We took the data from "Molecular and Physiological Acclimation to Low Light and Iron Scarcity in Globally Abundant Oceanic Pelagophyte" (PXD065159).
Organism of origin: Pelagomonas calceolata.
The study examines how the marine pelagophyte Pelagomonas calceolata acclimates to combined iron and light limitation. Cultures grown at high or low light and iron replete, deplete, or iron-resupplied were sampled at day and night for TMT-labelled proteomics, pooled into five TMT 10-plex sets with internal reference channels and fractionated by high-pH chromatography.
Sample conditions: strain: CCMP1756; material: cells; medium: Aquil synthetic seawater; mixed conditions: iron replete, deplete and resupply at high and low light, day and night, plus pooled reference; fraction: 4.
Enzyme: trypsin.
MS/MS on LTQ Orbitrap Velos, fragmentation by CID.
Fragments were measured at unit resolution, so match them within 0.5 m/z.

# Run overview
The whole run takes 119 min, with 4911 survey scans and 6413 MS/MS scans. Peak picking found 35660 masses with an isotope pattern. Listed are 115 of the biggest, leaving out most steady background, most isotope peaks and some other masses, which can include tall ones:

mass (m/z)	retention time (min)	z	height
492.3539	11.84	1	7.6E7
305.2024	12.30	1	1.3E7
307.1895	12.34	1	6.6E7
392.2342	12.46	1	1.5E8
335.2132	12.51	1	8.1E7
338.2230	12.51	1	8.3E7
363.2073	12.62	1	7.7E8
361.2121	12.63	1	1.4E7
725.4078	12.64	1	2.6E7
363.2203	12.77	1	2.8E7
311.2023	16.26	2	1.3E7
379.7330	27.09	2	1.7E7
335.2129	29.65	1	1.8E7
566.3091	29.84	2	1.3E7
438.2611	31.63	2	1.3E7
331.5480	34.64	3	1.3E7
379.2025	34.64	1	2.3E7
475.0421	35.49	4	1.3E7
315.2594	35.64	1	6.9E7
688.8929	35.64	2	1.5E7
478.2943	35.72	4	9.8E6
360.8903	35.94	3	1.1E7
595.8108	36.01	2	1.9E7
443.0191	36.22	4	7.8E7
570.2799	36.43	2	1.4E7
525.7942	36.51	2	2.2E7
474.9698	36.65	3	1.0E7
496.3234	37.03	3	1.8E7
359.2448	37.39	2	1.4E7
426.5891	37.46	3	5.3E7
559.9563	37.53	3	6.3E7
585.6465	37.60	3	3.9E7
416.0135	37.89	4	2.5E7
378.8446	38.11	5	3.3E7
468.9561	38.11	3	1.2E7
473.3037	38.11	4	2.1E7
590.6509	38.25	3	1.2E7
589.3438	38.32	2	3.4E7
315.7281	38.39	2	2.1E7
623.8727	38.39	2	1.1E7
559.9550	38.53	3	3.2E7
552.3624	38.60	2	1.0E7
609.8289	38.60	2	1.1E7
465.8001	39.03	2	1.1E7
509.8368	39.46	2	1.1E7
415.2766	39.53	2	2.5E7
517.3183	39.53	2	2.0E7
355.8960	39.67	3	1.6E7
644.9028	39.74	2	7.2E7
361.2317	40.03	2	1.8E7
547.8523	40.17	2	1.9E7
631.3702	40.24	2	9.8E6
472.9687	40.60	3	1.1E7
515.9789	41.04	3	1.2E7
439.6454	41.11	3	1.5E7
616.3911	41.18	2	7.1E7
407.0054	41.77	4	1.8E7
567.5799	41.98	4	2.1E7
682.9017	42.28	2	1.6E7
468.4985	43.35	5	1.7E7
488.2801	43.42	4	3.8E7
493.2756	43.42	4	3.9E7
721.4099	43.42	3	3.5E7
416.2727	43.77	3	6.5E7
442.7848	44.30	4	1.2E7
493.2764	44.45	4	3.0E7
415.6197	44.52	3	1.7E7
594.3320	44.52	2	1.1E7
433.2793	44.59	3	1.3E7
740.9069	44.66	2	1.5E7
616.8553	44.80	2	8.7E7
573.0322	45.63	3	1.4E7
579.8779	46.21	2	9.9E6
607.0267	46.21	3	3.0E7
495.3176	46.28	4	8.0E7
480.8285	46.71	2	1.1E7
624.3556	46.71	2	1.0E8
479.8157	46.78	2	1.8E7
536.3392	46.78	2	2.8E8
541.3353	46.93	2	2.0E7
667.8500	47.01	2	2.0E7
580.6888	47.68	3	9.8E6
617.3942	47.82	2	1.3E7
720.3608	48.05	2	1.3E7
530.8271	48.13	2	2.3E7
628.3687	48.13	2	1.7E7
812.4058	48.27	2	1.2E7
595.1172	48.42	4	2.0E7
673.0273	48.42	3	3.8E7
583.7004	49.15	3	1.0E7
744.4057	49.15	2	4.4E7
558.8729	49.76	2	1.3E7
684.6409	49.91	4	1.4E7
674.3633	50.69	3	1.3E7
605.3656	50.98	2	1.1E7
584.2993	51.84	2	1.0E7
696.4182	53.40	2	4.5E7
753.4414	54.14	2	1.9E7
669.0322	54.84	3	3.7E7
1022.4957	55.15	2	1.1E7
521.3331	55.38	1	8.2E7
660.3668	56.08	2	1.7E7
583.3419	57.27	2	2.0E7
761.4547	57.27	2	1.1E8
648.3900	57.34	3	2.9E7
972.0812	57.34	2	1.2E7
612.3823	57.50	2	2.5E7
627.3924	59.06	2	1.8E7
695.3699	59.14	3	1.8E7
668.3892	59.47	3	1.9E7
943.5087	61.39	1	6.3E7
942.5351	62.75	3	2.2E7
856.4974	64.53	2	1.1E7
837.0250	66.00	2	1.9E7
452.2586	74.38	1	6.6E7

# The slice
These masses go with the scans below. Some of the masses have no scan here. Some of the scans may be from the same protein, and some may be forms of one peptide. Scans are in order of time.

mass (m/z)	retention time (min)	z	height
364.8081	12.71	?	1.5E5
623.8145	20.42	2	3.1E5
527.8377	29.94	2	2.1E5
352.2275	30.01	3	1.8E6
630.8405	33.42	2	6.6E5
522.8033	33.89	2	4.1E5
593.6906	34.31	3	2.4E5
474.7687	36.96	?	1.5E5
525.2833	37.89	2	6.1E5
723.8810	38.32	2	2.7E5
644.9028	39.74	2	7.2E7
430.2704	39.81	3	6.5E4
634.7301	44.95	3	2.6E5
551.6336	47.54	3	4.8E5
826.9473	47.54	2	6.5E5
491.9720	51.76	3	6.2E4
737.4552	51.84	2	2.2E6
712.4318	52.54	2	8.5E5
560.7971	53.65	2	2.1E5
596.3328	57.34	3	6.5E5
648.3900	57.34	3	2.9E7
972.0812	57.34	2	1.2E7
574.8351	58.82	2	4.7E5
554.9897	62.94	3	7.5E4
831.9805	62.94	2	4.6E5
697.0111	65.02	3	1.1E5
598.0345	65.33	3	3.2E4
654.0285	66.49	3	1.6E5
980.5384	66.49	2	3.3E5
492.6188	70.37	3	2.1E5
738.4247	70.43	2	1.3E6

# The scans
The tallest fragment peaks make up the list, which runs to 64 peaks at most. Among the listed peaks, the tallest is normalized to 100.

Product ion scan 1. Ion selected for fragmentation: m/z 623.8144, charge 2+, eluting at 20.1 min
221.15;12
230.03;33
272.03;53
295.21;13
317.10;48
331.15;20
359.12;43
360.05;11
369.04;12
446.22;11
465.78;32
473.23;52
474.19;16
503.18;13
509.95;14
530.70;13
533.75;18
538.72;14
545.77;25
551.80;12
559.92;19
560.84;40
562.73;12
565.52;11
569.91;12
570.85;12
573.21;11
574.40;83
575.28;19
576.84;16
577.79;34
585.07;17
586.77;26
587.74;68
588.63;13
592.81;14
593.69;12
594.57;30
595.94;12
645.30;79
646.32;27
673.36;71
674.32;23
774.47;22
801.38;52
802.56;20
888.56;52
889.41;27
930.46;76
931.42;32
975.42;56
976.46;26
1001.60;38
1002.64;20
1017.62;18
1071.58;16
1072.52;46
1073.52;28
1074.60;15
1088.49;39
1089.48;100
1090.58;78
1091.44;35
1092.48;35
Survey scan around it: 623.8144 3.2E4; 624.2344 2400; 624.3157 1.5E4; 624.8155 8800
Assignments: y3 +AAR (317.10); y4 +E (446.22); y6 +AQ (645.30); y7 +E (774.47); y8 +N (888.56); b1 +(tmt)-E (359.12); b2 +N (473.23); b4 +EA (673.36); b5 +Q (801.38); b6 +E (930.46); b7 +A (1001.60); b8 +A (1072.52); a1 (331.15); y5 or a3 (574.40); b1 M+1 (360.05); b2 M+1 (474.19); y6 M+1 (646.32); b4 M+1 (674.32); b5 M+1 (802.56); y8 M+1 (889.41); b6 M+1 (931.42); b7 M+1 (1002.64); b8 M+1 (1073.52)
Proposed peptides:
1. (tmt)-ENEAQEAAR: confident, 99%

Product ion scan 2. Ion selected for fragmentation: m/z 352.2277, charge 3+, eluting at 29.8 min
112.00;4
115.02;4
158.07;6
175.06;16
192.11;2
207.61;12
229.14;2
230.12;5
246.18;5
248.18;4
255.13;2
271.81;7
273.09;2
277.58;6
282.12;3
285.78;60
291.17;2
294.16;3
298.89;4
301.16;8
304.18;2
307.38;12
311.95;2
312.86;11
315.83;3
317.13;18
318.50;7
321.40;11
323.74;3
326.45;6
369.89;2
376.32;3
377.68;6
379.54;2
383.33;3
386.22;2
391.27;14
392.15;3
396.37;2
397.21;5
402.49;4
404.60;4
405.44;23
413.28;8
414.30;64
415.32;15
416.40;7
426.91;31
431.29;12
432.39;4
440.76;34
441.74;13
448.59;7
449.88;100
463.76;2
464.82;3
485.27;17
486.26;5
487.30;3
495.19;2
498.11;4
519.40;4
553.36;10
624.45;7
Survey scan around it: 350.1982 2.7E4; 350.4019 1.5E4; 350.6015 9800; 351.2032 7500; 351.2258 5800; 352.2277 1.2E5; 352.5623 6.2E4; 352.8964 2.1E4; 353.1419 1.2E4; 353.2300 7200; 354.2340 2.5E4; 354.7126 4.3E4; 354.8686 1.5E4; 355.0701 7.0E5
Assignments: y1 +R (175.06); y2 +A (246.18); y3 +A (317.13); y4^2 +P (207.61); y5 +A (485.27); y7^2 +LR (377.68); b1 +(tmt)-A (301.16); b3^2 +LR (285.78); b6^2 +APA (405.44); b7^2 +A (440.76); y1-17 (158.07); y2-17 (229.14); b3-17 (553.36); a2 (386.22); y6^2 or b4^2 (321.40); b2 or y4 (414.30); y5 M+1 (486.26)
Proposed peptides:
1. (tmt)-ALRAPAAR: confident, 99%

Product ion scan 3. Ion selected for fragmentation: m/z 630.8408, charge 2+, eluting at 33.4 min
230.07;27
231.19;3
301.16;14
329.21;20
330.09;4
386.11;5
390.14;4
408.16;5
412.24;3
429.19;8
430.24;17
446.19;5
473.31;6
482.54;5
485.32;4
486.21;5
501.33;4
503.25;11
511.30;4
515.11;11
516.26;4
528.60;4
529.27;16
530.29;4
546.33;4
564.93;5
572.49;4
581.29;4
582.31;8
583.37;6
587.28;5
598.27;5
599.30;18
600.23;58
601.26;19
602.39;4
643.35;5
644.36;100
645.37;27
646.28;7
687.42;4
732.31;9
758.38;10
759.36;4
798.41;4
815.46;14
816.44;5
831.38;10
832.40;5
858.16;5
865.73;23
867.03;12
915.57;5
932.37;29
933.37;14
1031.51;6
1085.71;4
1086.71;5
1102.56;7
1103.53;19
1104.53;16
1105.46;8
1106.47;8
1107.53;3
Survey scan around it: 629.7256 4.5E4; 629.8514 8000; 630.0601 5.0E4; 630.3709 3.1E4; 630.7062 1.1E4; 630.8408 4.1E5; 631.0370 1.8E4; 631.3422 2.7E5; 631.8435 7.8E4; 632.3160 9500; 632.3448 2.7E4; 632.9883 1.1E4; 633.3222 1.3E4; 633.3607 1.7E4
Assignments: y4 (446.19); y5 +G (503.25); y7 +DN (732.31); y8 +V (831.38); y9 +T (932.37); b1 +(tmt)-V (329.21); b2 +T (430.24); b3 +V (529.27); b4 +D (644.36); b5 +N (758.38); b6 +G (815.46); y4-17 (429.19); y5-18 (485.32); y5-17 (486.21); y6-18 (599.30); y6-17 (600.23); b2-18 (412.24); b3-18 (511.30); b6-17 (798.41); a1 (301.16); a3 (501.33); b3 M+1 (530.29); y6-17 M+1 (601.26); b4 M+1 (645.37); b5 M+1 (759.36); b6 M+1 (816.44); y8 M+1 (832.40); y9 M+1 (933.37)
Proposed peptides:
1. (tmt)-VTVDNGPSSR: confident, 99%

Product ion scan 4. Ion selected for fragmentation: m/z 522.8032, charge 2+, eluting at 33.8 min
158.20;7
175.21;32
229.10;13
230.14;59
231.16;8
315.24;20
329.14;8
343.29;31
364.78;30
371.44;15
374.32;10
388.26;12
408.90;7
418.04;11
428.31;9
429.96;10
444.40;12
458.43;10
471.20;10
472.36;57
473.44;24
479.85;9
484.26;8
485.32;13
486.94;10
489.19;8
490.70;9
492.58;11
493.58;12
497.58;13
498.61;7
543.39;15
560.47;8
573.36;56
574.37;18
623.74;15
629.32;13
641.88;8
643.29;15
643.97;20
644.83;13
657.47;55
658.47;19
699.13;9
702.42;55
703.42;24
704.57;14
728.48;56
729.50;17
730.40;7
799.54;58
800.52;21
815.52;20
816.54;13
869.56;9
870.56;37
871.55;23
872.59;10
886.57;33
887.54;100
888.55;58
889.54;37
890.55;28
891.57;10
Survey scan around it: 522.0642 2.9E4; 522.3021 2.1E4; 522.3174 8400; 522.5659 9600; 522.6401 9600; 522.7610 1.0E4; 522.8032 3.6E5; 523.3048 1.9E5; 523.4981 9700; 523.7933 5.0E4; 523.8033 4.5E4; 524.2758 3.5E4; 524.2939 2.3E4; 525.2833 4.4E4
Assignments: y1 +R (175.21); y4 +AAA (388.26); y6 +AN (573.36); y7 +E (702.42); b1 +(tmt)-L (343.29); b2 +E (472.36); b3 +A (543.39); b4 +N (657.47); b5 +A (728.48); b6 +A (799.54); b7 +A (870.56); y1-17 (158.20); y5-17 (485.32); a1 (315.24); a2 (444.40); b2 M+1 (473.44); y6 M+1 (574.37); b4 M+1 (658.47); y7 M+1 (703.42); b5 M+1 (729.50); b6 M+1 (800.52); b7 M+1 (871.55)
Proposed peptides:
1. (tmt)-LEANAAAR: fairly confident, 95%

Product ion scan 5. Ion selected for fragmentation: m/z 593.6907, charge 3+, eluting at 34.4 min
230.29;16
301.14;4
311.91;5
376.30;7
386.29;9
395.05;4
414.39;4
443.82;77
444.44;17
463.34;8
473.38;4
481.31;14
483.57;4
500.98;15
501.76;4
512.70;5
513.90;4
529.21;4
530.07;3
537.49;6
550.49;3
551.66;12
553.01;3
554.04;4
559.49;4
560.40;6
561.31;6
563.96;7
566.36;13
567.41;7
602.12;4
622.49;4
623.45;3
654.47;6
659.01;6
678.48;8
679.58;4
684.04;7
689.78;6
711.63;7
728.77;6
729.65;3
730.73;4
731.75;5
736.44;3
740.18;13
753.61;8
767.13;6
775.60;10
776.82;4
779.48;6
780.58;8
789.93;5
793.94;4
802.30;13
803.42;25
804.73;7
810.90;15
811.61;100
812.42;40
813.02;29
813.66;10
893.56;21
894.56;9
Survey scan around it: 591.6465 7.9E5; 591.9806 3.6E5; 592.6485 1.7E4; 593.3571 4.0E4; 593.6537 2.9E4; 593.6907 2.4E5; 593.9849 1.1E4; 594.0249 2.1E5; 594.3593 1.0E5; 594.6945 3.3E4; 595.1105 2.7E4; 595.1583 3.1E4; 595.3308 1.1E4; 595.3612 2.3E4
Assignments: y1 +K(tmt) (376.30); y2 +S (463.34); y4 +TN (678.48); y5 +T (779.48); y6 +N (893.56); y9^2 +IK(tmt)D (740.18); b1 +(tmt)-A (301.14); b2 +I (414.39); b4^2 +K(tmt)D (443.82); b5^2 +N (500.98); b6^2 +T (551.66); b8^2 +TN (659.01); b3-18 (753.61); a2 or b3^2 (386.29); y4 M+1 (679.58); y6 M+1 (894.56)
Proposed peptides:
1. (tmt)-AIK(tmt)DNTTNSK(tmt): confident, 99%

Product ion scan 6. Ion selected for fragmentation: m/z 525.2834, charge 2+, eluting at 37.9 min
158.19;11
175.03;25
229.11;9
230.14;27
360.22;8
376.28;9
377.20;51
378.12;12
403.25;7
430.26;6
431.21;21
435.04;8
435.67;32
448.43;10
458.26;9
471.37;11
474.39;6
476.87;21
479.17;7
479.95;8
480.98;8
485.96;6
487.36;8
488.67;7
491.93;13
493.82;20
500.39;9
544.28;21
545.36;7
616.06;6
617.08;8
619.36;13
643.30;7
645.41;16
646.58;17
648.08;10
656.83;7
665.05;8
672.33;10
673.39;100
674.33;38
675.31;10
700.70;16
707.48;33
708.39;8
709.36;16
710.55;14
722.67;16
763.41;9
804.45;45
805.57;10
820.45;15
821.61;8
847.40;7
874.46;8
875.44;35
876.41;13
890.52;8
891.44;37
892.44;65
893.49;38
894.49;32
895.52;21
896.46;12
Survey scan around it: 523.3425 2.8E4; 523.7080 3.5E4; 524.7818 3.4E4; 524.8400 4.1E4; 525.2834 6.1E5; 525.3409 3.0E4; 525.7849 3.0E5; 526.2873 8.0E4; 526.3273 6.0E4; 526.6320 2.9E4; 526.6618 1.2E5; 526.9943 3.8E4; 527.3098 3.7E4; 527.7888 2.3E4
Assignments: y1 +R (175.03); y3 +MA (377.20); y5 +LE (619.36); y7 +GS (763.41); b3 +(tmt)-GGS (431.21); b4 +L (544.28); b5 +E (673.39); b6 +M (804.45); b7 +A (875.44); y2-17 (229.11); y3-17 (360.22); a3 (403.25); a5 (645.41); a7 (847.40); y3 M+1 (378.12); b4 M+1 (545.36); b5 M+1 (674.33); b6 M+1 (805.57); b7 M+1 (876.41)
Proposed peptides:
1. (tmt)-GGSLEMAR: fairly confident, 85%
2. something else: doubtful, 15%

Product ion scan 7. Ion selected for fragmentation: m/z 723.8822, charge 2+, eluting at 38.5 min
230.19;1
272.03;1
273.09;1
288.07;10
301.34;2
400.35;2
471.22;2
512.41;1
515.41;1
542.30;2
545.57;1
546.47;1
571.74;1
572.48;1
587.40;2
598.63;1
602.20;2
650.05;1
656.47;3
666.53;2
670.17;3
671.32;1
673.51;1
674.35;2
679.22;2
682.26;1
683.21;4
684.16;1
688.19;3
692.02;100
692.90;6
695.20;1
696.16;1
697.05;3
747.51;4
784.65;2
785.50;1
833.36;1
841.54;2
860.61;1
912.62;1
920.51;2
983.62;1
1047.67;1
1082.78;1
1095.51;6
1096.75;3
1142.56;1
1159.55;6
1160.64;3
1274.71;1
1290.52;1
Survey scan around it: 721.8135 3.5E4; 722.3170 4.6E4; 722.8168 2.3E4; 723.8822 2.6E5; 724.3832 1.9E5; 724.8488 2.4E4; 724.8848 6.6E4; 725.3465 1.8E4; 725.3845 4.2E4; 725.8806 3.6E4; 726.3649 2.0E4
Assignments: y2 +LR (288.07); y5 +PSD (587.40); b3 +(tmt)-AVA (471.22); b10 (1159.55); y6-18 (683.21); y6-18 M+1 (684.16); b10 M+1 (1160.64)
Proposed peptides:
1. (tmt)-AVAAGM(ox)NPSDLR: leaning, 80%
2. something else: doubtful, 20%

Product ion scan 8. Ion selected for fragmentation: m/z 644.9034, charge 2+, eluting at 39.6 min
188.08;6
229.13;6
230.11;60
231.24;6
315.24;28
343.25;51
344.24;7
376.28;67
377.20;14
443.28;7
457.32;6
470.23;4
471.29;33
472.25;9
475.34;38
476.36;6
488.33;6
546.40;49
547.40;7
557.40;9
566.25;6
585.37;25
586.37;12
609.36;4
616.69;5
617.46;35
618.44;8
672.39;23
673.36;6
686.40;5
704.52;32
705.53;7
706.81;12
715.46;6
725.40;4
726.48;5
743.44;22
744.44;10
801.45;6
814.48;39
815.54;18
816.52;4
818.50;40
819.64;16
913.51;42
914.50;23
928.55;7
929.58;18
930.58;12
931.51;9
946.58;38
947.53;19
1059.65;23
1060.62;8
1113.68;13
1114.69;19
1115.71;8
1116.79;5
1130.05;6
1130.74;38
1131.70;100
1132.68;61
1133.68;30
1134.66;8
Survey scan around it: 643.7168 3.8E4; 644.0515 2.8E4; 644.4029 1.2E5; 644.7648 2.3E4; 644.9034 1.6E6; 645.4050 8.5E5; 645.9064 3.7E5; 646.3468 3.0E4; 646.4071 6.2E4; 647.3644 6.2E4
Assignments: y1 +K(tmt) (376.28); y2 +V (475.34); y3 +A (546.40); y4 +A (617.46); y5 +S (704.52); y6 +N (818.50); y7 +Q (946.58); b1 +(tmt)-L (343.25); b2 +Q (471.29); b3 +N (585.37); b4 +S (672.39); b5 +A (743.44); b6 +A (814.48); b7 +V (913.51); y2-18 (457.32); y5-18 (686.40); y6-17 (801.45); y7-18 (928.55); y7-17 (929.58); b5-18 (725.40); b5-17 (726.48); a1 (315.24); a2 (443.28); a3 (557.40); a5 (715.46); y1 M+1 (377.20); b2 M+1 (472.25); y2 M+1 (476.36); y3 M+1 (547.40); b3 M+1 (586.37); y4 M+1 (618.44); b4 M+1 (673.36); y5 M+1 (705.53); b5 M+1 (744.44); b6 M+1 (815.54); y6 M+1 (819.64); b7 M+1 (914.50); y7-17 M+1 (930.58); y7 M+1 (947.53)
Proposed peptides:
1. (tmt)-LQNSAAVK(tmt): confident, 99%

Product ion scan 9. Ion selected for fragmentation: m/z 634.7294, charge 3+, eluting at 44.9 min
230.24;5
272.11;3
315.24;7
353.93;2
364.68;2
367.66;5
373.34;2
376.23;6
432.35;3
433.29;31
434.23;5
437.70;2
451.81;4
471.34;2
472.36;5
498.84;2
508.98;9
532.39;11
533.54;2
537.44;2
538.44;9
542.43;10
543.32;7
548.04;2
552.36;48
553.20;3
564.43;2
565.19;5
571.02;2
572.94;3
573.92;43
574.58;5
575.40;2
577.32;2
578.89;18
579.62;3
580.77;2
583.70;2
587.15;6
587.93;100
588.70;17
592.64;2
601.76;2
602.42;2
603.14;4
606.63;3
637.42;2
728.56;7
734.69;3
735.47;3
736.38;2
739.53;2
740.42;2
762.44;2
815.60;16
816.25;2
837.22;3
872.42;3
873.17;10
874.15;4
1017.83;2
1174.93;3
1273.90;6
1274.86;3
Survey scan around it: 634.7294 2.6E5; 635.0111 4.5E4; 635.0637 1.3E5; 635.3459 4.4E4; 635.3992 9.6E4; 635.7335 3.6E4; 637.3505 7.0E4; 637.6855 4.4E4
Assignments: y1 +K(tmt) (376.23); y2 +G (433.29); y3 +V (532.39); y4^2 +P (315.24); y5 +V (728.56); b2 +(tmt)-FK(tmt) (734.69); b4^2 +PA (451.81); b5^2 +N (508.98); b6^2 +S (552.36); b7^2 +A (587.93); b8 +V (1273.90); b8^2 (637.42); b10^2 +PV (735.47); b7-18^2 (578.89); y2 M+1 (434.23); y3 M+1 (533.54); b8 M+1 (1274.86)
Proposed peptides:
1. (tmt)-FK(tmt)PANSAVPVGK(tmt): confident, 99%

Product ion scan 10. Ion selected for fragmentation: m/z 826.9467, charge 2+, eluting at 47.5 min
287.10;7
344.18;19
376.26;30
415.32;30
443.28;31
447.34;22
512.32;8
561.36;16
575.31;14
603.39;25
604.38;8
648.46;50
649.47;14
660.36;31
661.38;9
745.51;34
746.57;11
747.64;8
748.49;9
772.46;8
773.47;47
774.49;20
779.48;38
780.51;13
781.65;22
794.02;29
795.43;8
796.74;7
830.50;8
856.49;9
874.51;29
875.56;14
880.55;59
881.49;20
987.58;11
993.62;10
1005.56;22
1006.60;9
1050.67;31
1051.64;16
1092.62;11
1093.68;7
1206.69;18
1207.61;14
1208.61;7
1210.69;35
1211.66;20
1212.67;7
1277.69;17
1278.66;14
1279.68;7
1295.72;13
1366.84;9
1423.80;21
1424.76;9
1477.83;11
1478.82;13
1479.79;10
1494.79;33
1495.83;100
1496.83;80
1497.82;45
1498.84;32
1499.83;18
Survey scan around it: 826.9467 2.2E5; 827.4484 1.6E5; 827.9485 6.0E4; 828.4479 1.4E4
Assignments: y1 +K(tmt) (376.26); y2 +A (447.34); y3 +N (561.36); y4 +S (648.46); y5 +M (779.48); y6 +T (880.55); y7 +L (993.62); y8 +G (1050.67); y9 +C(cam) (1210.69); y11 +GV (1366.84); b1 +(tmt)-G (287.10); b2 +G (344.18); b3 +V (443.28); b4 +C(cam) (603.39); b5 +G (660.36); b6 +L (773.47); b7 +T (874.51); b8 +M (1005.56); b9 +S (1092.62); b10 +N (1206.69); b11 +A (1277.69); b7-18 (856.49); b8-18 (987.58); a3 (415.32); a4 (575.31); b4 M+1 (604.38); y4 M+1 (649.47); b5 M+1 (661.38); b6 M+1 (774.49); y5 M+1 (780.51); b7 M+1 (875.56); y6 M+1 (881.49); b8 M+1 (1006.60); y8 M+1 (1051.64); b9 M+1 (1093.68); b10 M+1 (1207.61); y9 M+1 (1211.66); b11 M+1 (1278.66)
Proposed peptides:
1. (tmt)-GGVC(cam)GLTMSNAK(tmt): confident, 99%

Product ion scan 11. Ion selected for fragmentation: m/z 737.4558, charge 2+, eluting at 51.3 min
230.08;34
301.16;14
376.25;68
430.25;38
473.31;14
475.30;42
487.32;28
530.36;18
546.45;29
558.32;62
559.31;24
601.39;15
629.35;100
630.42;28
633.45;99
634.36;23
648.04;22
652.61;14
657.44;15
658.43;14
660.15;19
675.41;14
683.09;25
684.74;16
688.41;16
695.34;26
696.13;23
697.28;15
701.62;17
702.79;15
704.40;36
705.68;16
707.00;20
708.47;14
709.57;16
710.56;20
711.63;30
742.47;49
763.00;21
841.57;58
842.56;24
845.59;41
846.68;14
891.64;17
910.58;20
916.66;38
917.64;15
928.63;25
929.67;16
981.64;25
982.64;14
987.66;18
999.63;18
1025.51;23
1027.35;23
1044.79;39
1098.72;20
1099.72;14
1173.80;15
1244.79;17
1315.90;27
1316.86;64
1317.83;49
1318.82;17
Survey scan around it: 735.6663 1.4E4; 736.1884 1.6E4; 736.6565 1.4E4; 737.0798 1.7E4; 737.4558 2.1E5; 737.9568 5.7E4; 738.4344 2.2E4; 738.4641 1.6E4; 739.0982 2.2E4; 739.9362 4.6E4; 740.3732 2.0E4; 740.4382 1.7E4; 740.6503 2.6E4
Assignments: y1 +K(tmt) (376.25); y2 +V (475.30); y3 +A (546.45); y4 +S (633.45); y6 +LV (845.59); y7 +A (916.66); y8 +A (987.66); y9 +G (1044.79); y10 +E (1173.80); b1 +(tmt)-A (301.16); b2 +E (430.25); b3 +G (487.32); b4 +A (558.32); b5 +A (629.35); b6 +L (742.47); b7 +V (841.57); b8 +S (928.63); b9 +A (999.63); b10 +V (1098.72); b8-18 (910.58); b9-18 (981.64); a4 (530.36); a5 (601.39); b4 M+1 (559.31); b5 M+1 (630.42); y4 M+1 (634.36); b7 M+1 (842.56); y6 M+1 (846.68); y7 M+1 (917.64); b8 M+1 (929.67); b9-18 M+1 (982.64); b10 M+1 (1099.72)
Proposed peptides:
1. (tmt)-AEGAALVSAVK(tmt): confident, 99%

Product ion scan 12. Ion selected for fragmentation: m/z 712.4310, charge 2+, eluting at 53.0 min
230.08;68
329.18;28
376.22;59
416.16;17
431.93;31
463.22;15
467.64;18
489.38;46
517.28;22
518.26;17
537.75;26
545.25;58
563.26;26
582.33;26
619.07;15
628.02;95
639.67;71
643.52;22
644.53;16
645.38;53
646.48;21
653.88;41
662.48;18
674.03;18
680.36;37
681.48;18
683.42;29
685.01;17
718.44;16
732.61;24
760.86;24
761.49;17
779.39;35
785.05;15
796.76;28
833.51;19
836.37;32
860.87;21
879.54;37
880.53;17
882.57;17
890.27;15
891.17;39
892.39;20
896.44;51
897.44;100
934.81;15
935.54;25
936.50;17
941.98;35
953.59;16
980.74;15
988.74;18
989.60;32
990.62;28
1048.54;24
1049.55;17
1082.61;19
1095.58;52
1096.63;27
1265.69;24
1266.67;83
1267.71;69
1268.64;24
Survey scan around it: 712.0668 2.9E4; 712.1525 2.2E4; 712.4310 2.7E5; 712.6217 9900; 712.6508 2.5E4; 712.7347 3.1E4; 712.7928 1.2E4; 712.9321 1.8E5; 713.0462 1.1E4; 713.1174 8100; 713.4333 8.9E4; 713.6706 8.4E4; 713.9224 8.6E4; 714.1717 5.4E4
Assignments: y1 +K(tmt) (376.22); y2 +L (489.38); y4 +GV (645.38); y6 +YA (879.54); y8 +SE (1095.58); b1 +(tmt)-V (329.18); b2 +S (416.16); b3 +E (545.25); b5 +YA (779.39); b6 +G (836.37); b7 +V (935.54); b8 +L (1048.54); a3 (517.28); y4 M+1 (646.48); y6 M+1 (880.53); b7 M+1 (936.50); b8 M+1 (1049.55); y8 M+1 (1096.63)
Proposed peptides:
1. (tmt)-VSEYAGVLK(tmt): confident, 99%

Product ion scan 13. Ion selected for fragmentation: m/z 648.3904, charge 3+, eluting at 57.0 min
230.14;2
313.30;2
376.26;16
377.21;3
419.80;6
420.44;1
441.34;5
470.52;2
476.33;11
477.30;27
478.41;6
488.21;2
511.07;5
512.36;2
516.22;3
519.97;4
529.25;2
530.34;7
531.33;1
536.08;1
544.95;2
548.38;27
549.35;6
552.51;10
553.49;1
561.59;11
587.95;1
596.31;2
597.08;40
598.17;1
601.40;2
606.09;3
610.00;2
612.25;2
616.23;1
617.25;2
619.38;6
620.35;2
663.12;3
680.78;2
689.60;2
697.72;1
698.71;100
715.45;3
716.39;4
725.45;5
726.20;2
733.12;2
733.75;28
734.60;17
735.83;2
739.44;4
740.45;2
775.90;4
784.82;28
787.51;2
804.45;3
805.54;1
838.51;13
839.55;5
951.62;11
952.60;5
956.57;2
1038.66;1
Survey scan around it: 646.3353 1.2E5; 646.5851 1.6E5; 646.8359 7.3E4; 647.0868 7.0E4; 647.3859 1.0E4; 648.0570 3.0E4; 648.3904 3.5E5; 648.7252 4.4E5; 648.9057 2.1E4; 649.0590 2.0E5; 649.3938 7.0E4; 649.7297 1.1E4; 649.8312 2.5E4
Assignments: y1 +K(tmt) (376.26); y2 +T (477.30); y3 +A (548.38); y4 +A (619.38); y6 +AN (804.45); b5 (739.44); b6 +V (838.51); b7 +I (951.62); b7^2 (476.33); b8 +S (1038.66); b8^2 (519.97); b10^2 +TA (606.09); b11^2 +N (663.12); b12^2 +A (698.71); b13^2 +A (733.75); b14^2 +T (784.82); y3-18 (530.34); y5-18 (715.45); y5-17 (716.39); y6-17 (787.51); b9-18^2 (561.59); b10-18^2 (597.08); y1 M+1 (377.21); y2 M+1 (478.41); y3-18 M+1 (531.33); y3 M+1 (549.35); y4 M+1 (620.35); b5 M+1 (740.45); y6 M+1 (805.54); b6 M+1 (839.55); b7 M+1 (952.60)
Proposed peptides:
1. (tmt)-AVEPLVISTANAATK(tmt): confident, 99%

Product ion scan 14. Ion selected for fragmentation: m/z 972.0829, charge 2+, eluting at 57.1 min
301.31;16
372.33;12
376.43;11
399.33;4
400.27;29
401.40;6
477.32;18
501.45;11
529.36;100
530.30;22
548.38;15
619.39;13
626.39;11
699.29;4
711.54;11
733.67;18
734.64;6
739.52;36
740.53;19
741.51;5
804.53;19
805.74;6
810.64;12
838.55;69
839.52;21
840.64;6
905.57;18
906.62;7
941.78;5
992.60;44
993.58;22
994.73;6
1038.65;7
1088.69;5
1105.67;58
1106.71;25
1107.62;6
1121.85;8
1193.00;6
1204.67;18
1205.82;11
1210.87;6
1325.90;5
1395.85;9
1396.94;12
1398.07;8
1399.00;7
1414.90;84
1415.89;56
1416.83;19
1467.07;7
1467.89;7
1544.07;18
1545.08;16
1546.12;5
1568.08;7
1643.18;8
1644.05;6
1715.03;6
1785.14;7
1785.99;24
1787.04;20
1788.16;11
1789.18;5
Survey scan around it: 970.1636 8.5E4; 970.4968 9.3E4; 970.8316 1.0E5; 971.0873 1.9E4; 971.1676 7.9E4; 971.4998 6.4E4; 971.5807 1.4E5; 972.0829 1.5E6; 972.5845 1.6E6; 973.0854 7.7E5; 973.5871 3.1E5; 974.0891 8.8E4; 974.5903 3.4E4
Same neutral mass as scan 13, at another charge and at about the same time. Recurring here: scan 13's b5, b6, b8, y1, y2, y3, y4 and y6.
Assignments: y1 +K(tmt) (376.43); y2 +T (477.32); y3 +A (548.38); y4 +A (619.39); y5 +N (733.67); y6 +A (804.53); y7 +T (905.57); y8 +S (992.60); y9 +I (1105.67); y10 +V (1204.67); y12 +PL (1414.90); y13 +E (1544.07); y14 +V (1643.18); b1 +(tmt)-A (301.31); b2 +V (400.27); b3 +E (529.36); b4 +P (626.39); b5 +L (739.52); b6 +V (838.55); b8 +IS (1038.65); b10 +TA (1210.87); b12 +NA (1395.85); b13 +A (1467.07); b14 +T (1568.08); y9-17 (1088.69); y12-18 (1396.94); b9-18 (1121.85); a2 (372.33); a3 (501.45); a5 (711.54); a6 (810.64); b2 M+1 (401.40); b3 M+1 (530.30); y5 M+1 (734.64); b5 M+1 (740.53); b6 M+1 (839.52); y7 M+1 (906.62); y8 M+1 (993.58); y9 M+1 (1106.71); y10 M+1 (1205.82); y12-18 M+1 (1398.07); y12 M+1 (1415.89); b13 M+1 (1467.89); y13 M+1 (1545.08); y14 M+1 (1644.05)
Proposed peptides:
1. (tmt)-AVEPLVISTANAATK(tmt): confident, 99%

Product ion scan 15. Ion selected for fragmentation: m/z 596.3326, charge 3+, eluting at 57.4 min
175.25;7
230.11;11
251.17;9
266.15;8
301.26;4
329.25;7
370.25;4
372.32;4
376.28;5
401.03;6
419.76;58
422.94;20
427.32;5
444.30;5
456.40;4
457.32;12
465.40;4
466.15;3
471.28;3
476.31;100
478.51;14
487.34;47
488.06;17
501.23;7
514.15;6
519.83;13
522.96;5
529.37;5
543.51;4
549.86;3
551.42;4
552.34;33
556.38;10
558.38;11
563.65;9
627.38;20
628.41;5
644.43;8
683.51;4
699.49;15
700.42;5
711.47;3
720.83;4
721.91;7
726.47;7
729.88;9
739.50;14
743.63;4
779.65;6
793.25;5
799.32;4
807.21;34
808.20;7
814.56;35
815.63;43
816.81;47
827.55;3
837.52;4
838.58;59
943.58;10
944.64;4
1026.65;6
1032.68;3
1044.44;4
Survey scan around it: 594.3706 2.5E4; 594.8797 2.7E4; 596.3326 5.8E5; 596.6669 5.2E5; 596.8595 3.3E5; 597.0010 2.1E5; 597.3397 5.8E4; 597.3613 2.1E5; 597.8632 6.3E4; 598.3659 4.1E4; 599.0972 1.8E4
Assignments: y1 +R (175.25); y5 (644.43); y6 +V (743.63); y6^2 (372.32); y7^2 +T (422.94); y8^2 +E (487.34); y12^2 (729.88); b1 +(tmt)-V (329.25); b2 +Q (457.32); b4 +EL (699.49); b5 +D (814.56); b6 +E (943.58); b7^2 +T (522.96); b12^2 (807.21); y3-17 (427.32); y4-17 (556.38); y5-17 (627.38); y6-17 (726.47); y7-17 (827.55); y8-18^2 (478.51); b8-18^2 (563.65); a1 (301.26); a3 (558.38); y5-17 M+1 (628.41); b4 M+1 (700.42); b6 M+1 (944.64)
Proposed peptides:
1. (tmt)-VQELDETVAELRR: confident, 98%

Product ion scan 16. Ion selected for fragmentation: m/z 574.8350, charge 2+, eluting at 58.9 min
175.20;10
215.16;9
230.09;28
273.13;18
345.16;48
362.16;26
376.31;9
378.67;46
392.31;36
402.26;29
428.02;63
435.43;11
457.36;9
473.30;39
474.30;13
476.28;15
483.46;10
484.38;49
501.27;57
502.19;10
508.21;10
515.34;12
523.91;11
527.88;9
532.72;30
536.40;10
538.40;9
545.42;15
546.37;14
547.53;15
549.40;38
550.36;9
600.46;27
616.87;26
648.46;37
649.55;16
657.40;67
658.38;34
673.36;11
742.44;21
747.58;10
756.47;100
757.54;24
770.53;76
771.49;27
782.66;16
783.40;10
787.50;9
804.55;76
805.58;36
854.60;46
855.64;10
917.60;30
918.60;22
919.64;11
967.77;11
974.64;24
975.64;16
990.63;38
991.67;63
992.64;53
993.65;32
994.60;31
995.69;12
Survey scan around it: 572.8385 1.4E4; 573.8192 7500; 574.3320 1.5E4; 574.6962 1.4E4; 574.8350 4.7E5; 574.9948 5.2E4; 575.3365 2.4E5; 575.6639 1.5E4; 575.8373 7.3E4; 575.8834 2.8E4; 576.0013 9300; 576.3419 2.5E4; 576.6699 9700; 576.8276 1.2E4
Assignments: y1 +R (175.20); y5 (549.40); y6 +V (648.46); y7 +V (747.58); y8 +G (804.55); b1 +(tmt)-D (345.16); b2 +G (402.26); b3 +V (501.27); b4 +V (600.46); b5 +G (657.40); b6 +L (770.53); b7 +F (917.60); b8 +G (974.64); y2-17 (215.16); y8-17 (787.50); a3 (473.30); b3 M+1 (502.19); y5 M+1 (550.36); y6 M+1 (649.55); b5 M+1 (658.38); b6 M+1 (771.49); y8 M+1 (805.58); b7 M+1 (918.60); b8 M+1 (975.64)
Proposed peptides:
1. (tmt)-DGVVGLFGR: confident, 99%

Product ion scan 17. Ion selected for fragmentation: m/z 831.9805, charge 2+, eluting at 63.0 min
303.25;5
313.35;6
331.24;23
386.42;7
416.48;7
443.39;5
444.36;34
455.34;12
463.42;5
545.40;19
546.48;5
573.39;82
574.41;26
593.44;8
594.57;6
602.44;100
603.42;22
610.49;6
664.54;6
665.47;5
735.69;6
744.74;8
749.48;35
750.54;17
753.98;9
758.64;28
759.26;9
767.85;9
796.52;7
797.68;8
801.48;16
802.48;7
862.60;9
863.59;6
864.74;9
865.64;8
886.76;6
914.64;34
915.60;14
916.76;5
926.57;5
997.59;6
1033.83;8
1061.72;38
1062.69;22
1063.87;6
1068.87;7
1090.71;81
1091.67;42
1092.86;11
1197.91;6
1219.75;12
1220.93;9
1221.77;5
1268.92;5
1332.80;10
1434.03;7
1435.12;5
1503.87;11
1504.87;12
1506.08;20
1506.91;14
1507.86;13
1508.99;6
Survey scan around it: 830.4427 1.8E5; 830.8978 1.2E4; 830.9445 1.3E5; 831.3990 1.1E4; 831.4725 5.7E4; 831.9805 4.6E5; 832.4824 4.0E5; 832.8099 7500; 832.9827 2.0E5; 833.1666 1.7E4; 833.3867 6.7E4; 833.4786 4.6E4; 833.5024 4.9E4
Assignments: y3 +PK(tmt)E (602.44); y4 +F (749.48); y5 +L (862.60); y7 +PM (1090.71); y8 +E (1219.75); y8^2 (610.49); y9 +I (1332.80); b1 +(tmt)-T (331.24); b2 +I (444.36); b3 +E (573.39); b5 +PM (801.48); b6 +L (914.64); b7 +F (1061.72); b9^2 +PK(tmt) (758.64); a1 (303.25); a2 (416.48); a3 (545.40); b3 M+1 (574.41); y3 M+1 (603.42); y4 M+1 (750.54); b5 M+1 (802.48); y5 M+1 (863.59); b6 M+1 (915.60); b7 M+1 (1062.69); y7 M+1 (1091.67); y8 M+1 (1220.93)
Proposed peptides:
1. (tmt)-TIEPMLFPK(tmt)E: confident, 99%

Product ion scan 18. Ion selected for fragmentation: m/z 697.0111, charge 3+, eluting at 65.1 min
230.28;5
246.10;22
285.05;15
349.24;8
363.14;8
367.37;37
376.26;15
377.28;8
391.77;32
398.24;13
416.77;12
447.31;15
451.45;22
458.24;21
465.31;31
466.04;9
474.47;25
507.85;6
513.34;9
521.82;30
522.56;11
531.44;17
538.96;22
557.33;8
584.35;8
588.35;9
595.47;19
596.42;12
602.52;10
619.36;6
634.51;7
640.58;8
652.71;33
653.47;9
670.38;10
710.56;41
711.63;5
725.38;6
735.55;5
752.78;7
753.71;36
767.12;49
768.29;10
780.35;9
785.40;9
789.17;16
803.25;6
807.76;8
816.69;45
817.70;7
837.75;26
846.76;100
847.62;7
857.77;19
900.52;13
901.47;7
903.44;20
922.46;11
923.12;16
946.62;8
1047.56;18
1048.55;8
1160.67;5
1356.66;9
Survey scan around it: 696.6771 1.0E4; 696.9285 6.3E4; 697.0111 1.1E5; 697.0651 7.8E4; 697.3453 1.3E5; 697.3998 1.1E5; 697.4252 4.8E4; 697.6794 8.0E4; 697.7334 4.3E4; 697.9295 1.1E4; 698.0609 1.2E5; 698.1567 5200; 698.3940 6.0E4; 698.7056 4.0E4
Assignments: y2 +AR (246.10); y4 +PD (458.24); y5 +V (557.33); y6 +L (670.38); y7 +D (785.40); y8 +D (900.52); y9 +F (1047.56); y10 +L (1160.67); y14^2 (780.35); y15^2 +D (837.75); b3 +(tmt)-DAD (531.44); b4 +G (588.35); b5 +H (725.38); b5^2 (363.14); b6^2 +G (391.77); b7^2 +F (465.31); b8^2 +L (521.82); b9^2 +F (595.47); b10^2 +D (652.71); b11^2 +D (710.56); b12^2 +L (767.12); b13^2 +V (816.69); b15^2 +PD (922.46); b2-18 (398.24); y9 M+1 (1048.55)
Proposed peptides:
1. (tmt)-DADGHGFLFDDLVPDAR: confident, 99%

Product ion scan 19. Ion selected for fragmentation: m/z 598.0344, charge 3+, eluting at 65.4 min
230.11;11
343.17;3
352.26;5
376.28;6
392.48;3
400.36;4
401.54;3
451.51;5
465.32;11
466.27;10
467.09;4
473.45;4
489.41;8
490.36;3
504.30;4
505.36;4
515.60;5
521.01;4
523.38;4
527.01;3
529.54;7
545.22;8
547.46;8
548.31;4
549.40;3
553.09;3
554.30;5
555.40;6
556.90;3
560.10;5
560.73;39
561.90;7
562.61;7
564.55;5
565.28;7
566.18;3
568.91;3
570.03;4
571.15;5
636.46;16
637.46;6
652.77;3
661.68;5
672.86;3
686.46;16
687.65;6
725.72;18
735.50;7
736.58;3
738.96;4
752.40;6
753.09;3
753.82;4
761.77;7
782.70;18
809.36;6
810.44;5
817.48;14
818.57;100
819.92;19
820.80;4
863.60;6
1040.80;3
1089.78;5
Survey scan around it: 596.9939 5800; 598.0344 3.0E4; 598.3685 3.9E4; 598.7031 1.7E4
Assignments: y2 +K(tmt)L (489.41); y3 +F (636.46); y4 +V (735.50); y5 +Q (863.60); y7 +PE (1089.78); y10^2 +GFR (725.72); b2 +(tmt)-LG (400.36); b3 +F (547.46); b4-17 (686.46); b6^2 or y9^3 (465.32); y2 M+1 (490.36); b3 M+1 (548.31); y3 M+1 (637.46); b4-17 M+1 (687.65); y4 M+1 (736.58)
Proposed peptides:
1. (tmt)-LGFRPEQVFK(tmt)L: confident, 99%

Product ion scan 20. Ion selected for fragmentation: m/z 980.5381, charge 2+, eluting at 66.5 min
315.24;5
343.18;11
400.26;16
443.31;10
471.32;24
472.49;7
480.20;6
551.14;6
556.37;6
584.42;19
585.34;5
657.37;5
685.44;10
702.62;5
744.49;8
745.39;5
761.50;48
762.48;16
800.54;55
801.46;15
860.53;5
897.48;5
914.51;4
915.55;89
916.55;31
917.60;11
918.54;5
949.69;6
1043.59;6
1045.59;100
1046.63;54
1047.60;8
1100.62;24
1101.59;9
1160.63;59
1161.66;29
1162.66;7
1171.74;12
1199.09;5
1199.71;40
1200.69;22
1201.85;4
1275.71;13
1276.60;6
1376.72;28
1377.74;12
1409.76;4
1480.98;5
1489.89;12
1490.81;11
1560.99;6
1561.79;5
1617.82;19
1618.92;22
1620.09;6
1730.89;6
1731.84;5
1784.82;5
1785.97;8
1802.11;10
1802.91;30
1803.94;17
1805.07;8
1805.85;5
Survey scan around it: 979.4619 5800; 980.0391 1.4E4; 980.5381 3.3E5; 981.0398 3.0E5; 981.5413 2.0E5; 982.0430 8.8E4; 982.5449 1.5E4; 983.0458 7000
Assignments: y4 (480.20); y7 +PLA (761.50); y8 +V (860.53); y9 +G (917.60); y11 +AG (1045.59); y12 +D (1160.63); y13 +D (1275.71); y14 +T (1376.72); y15 +L (1489.89); y16 +A (1560.99); y17 +G (1617.82); b1 +(tmt)-L (343.18); b2 +G (400.26); b3 +A (471.32); b4 +L (584.42); b5 +T (685.44); b6 +D (800.54); b7 +D (915.55); b9 +AG (1043.59); b10 +G (1100.62); b11 +V (1199.71); b13 +PL (1409.76); b14 +A (1480.98); b17 +FGT (1785.97); y7-17 (744.49); b7-18 (897.48); a3 (443.31); a4 (556.37); a5 (657.37); a11 (1171.74); b3 M+1 (472.49); b4 M+1 (585.34); y7 M+1 (762.48); b6 M+1 (801.46); b7 M+1 (916.55); y9 M+1 (918.54); y11 M+1 (1046.63); b10 M+1 (1101.59); y12 M+1 (1161.66); b11 M+1 (1200.69); y13 M+1 (1276.60); y14 M+1 (1377.74); y15 M+1 (1490.81); y16 M+1 (1561.79); y17 M+1 (1618.92)
Proposed peptides:
1. (tmt)-LGALTDDAGGVPLAFGTR: confident, 99%

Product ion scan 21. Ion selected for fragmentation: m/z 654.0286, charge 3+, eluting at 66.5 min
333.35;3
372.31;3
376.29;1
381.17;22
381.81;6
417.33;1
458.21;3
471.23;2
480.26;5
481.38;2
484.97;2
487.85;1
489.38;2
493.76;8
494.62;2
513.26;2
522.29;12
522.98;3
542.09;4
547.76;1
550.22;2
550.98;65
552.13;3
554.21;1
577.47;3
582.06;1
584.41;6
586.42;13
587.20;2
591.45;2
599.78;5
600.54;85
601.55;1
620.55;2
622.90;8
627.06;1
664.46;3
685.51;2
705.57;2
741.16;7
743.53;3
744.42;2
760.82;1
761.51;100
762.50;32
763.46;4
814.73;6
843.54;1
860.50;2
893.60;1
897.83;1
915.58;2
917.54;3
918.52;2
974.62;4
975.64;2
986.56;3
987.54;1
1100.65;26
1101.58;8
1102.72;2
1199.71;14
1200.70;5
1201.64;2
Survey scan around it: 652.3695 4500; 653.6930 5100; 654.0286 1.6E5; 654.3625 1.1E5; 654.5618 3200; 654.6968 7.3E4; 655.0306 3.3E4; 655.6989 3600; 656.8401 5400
The same neutral mass as scan 20, in a different charge state and at about the same time. Recurring here: that scan's b4, b7, b10, b11, y4, y7 and y9.
Assignments: y3 +GTR (333.35); y4 +F (480.26); y6 +LA (664.46); y7 +P (761.51); y7^2 (381.17); y9 +GV (917.54); y10 +G (974.62); b4 (584.41); b7 +TDD (915.58); b8 +A (986.56); b9^2 +G (522.29); b10 +G (1100.65); b10^2 (550.98); b11 +V (1199.71); b11^2 (600.54); b14^2 +PLA (741.16); b15^2 +F (814.73); y7-18 (743.53); a2 (372.31); y4 M+1 (481.38); y7-18 M+1 (744.42); y7 M+1 (762.50); y9 M+1 (918.52); y10 M+1 (975.64); b8 M+1 (987.54); b10 M+1 (1101.58); b11 M+1 (1200.70)
Proposed peptides:
1. (tmt)-LGALTDDAGGVPLAFGTR: confident, 99%

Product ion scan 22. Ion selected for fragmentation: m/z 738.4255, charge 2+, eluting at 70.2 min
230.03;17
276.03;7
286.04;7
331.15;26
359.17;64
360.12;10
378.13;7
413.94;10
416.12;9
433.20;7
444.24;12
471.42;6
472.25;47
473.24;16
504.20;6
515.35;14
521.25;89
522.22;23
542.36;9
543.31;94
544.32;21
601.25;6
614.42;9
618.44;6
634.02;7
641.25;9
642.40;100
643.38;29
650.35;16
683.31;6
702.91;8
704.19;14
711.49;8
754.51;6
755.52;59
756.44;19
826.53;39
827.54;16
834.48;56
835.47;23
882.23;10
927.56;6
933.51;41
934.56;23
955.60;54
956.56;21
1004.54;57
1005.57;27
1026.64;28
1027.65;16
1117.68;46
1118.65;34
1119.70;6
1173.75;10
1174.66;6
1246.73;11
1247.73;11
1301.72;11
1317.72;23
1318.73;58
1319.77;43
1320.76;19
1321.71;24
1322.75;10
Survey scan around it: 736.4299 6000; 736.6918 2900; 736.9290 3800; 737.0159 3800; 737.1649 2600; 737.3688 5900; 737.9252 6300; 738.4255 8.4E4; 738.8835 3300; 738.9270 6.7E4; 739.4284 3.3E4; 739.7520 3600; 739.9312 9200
Assignments: y4 (521.25); y5 +E (650.35); y7 +LA (834.48); y8 +V (933.51); y9 +A (1004.54); y10 +L (1117.68); b1 +(tmt)-E (359.17); b2 +L (472.25); b3 +A (543.31); b4 +V (642.40); b5 +L (755.52); b6 +A (826.53); b7 +E (955.60); b8 +A (1026.64); b9 +F (1173.75); b10 +Q (1301.72); y2-17 (286.04); y3-17 (433.20); y4-17 (504.20); a1 (331.15); a2 (444.24); a3 (515.35); a4 (614.42); a7 (927.56); b1 M+1 (360.12); b2 M+1 (473.24); y4 M+1 (522.22); b3 M+1 (544.32); b4 M+1 (643.38); b5 M+1 (756.44); b6 M+1 (827.54); y7 M+1 (835.47); y8 M+1 (934.56); b7 M+1 (956.56); y9 M+1 (1005.57); b8 M+1 (1027.65); y10 M+1 (1118.65); b9 M+1 (1174.66)
Proposed peptides:
1. (tmt)-ELAVLAEAFQR: confident, 99%

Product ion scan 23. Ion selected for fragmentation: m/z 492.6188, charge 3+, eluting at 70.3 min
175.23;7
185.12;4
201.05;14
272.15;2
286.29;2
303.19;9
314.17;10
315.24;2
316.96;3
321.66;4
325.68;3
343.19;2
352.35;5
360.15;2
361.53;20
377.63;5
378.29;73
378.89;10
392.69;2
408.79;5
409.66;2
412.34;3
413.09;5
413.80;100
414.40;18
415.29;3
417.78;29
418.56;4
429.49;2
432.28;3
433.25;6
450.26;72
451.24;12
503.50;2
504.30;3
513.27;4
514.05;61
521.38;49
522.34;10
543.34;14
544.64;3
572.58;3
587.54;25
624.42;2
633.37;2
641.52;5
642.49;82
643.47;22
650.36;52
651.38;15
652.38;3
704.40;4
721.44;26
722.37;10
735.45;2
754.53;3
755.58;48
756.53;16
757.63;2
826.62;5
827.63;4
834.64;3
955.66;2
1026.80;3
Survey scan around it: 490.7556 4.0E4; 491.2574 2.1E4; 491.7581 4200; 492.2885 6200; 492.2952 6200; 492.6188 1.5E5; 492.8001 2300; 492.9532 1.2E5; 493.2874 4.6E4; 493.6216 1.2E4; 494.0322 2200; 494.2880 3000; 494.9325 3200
Same neutral mass as scan 22, in a different charge state and at about the same time. The peaks in common include scan 22's b4, b5, b6, b7, b8, y4, y5 and y7.
Assignments: y1 +R (175.23); y2 +Q (303.19); y3 +F (450.26); y4 +A (521.38); y5 +E (650.36); y5^2 (325.68); y6 +A (721.44); y6^2 (361.53); y7 +L (834.64); y7^2 (417.78); b3 +(tmt)-ELA (543.34); b4 +V (642.49); b5 +L (755.58); b5^2 (378.29); b6 +A (826.62); b6^2 (413.80); b7 +E (955.66); b8 +A (1026.80); b8^2 (514.05); b9^2 +F (587.54); y2-17 (286.29); y3-18 (432.28); y3-17 (433.25); y4-17 (504.30); y5-17 (633.37); y6-17 (704.40); b4-18 (624.42); y3 M+1 (451.24); y4 M+1 (522.34); b4 M+1 (643.47); y5 M+1 (651.38); y6 M+1 (722.37); b5 M+1 (756.53)
Proposed peptides:
1. (tmt)-ELAVLAEAFQR: confident, 99%

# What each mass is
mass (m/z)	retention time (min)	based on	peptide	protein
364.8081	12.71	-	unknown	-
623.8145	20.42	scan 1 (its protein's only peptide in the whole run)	(tmt)-ENEAQEAAR	Uncharacterized protein (A0A8J2WWJ8) (rests on one peptide)
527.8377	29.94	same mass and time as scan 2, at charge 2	(tmt)-ALRAPAAR	Uncharacterized protein (A0A8J2WZB5)
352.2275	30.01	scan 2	(tmt)-ALRAPAAR	Uncharacterized protein (A0A8J2WZB5)
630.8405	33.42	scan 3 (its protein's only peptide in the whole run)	(tmt)-VTVDNGPSSR	EGF-like domain-containing protein (A0A8J2T2U4) (rests on one peptide)
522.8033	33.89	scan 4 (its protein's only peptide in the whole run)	(tmt)-LEANAAAR	PH domain-containing protein (A0A8J2WX48) (rests on one peptide)
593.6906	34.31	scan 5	(tmt)-AIK(tmt)DNTTNSK(tmt)	KOW domain-containing protein (A0A7S3ZN29)
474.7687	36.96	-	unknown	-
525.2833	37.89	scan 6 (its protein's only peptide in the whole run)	(tmt)-GGSLEMAR	glucan 1,3-beta-glucosidase (A0A7S3ZQV8) (rests on one peptide)
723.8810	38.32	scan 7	(tmt)-AVAAGM(ox)NPSDLR (uncertain)	Uncharacterized protein (A0A8J2WZB5), if the peptide is right
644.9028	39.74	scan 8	(tmt)-LQNSAAVK(tmt)	Uncharacterized protein (A0A7S4E5T7)
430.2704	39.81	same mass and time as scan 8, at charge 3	(tmt)-LQNSAAVK(tmt)	Uncharacterized protein (A0A7S4E5T7)
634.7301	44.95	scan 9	(tmt)-FK(tmt)PANSAVPVGK(tmt)	Uncharacterized protein (A0A7S4E5T7)
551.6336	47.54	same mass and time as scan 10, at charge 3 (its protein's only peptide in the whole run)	(tmt)-GGVC(cam)GLTMSNAK(tmt)	3-oxoacyl-[acyl-carrier-protein] reductase (A0A8J2WZY6) (rests on one peptide)
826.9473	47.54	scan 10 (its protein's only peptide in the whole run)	(tmt)-GGVC(cam)GLTMSNAK(tmt)	3-oxoacyl-[acyl-carrier-protein] reductase (A0A8J2WZY6) (rests on one peptide)
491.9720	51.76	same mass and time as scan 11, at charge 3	(tmt)-AEGAALVSAVK(tmt)	Uncharacterized protein (A0A7S4E5T7)
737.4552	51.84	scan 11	(tmt)-AEGAALVSAVK(tmt)	Uncharacterized protein (A0A7S4E5T7)
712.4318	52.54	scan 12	(tmt)-VSEYAGVLK(tmt)	Uncharacterized protein (A0A7S4E5T7)
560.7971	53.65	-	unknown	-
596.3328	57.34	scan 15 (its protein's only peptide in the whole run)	(tmt)-VQELDETVAELRR	Uncharacterized protein (A0A7S4E900) (rests on one peptide)
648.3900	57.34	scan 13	(tmt)-AVEPLVISTANAATK(tmt)	Uncharacterized protein (A0A7S4E5T7)
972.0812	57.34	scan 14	(tmt)-AVEPLVISTANAATK(tmt)	Uncharacterized protein (A0A7S4E5T7)
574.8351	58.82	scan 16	(tmt)-DGVVGLFGR	ADP,ATP carrier protein (A0A7S4A4T1)
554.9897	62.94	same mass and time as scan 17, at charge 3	(tmt)-TIEPMLFPK(tmt)E	ADP,ATP carrier protein (A0A7S4A4T1)
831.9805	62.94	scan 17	(tmt)-TIEPMLFPK(tmt)E	ADP,ATP carrier protein (A0A7S4A4T1)
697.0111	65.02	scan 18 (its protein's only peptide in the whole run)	(tmt)-DADGHGFLFDDLVPDAR	Uncharacterized protein (A0A8J2S387) (rests on one peptide)
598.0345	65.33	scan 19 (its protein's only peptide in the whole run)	(tmt)-LGFRPEQVFK(tmt)L	FAD-binding FR-type domain-containing protein (A0A8J2WXQ4) (rests on one peptide)
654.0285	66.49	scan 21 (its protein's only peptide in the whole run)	(tmt)-LGALTDDAGGVPLAFGTR	BspA family leucine-rich repeat surface protein (A0A8J2SI20) (rests on one peptide)
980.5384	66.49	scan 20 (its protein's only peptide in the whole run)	(tmt)-LGALTDDAGGVPLAFGTR	BspA family leucine-rich repeat surface protein (A0A8J2SI20) (rests on one peptide)
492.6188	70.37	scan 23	(tmt)-ELAVLAEAFQR	EF-hand domain-containing protein (A0A7S3ZVW3)
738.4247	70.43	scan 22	(tmt)-ELAVLAEAFQR	EF-hand domain-containing protein (A0A7S3ZVW3)

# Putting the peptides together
- Scans 8, 9, 11, 12, 13 and 14: 5 peptides of Uncharacterized protein (PCAL00307_LOCUS6637, A0A7S4E5T7). These scans cover residues 151-159, 184-191, 205-216, 245-255 and 292-306 of its 306 residues.
- Scans 16 and 17: 2 peptides of ADP,ATP carrier protein (PCAL00307_LOCUS19120, A0A7S4A4T1). These scans cover residues 283-291 and 313-322 of its 322 residues.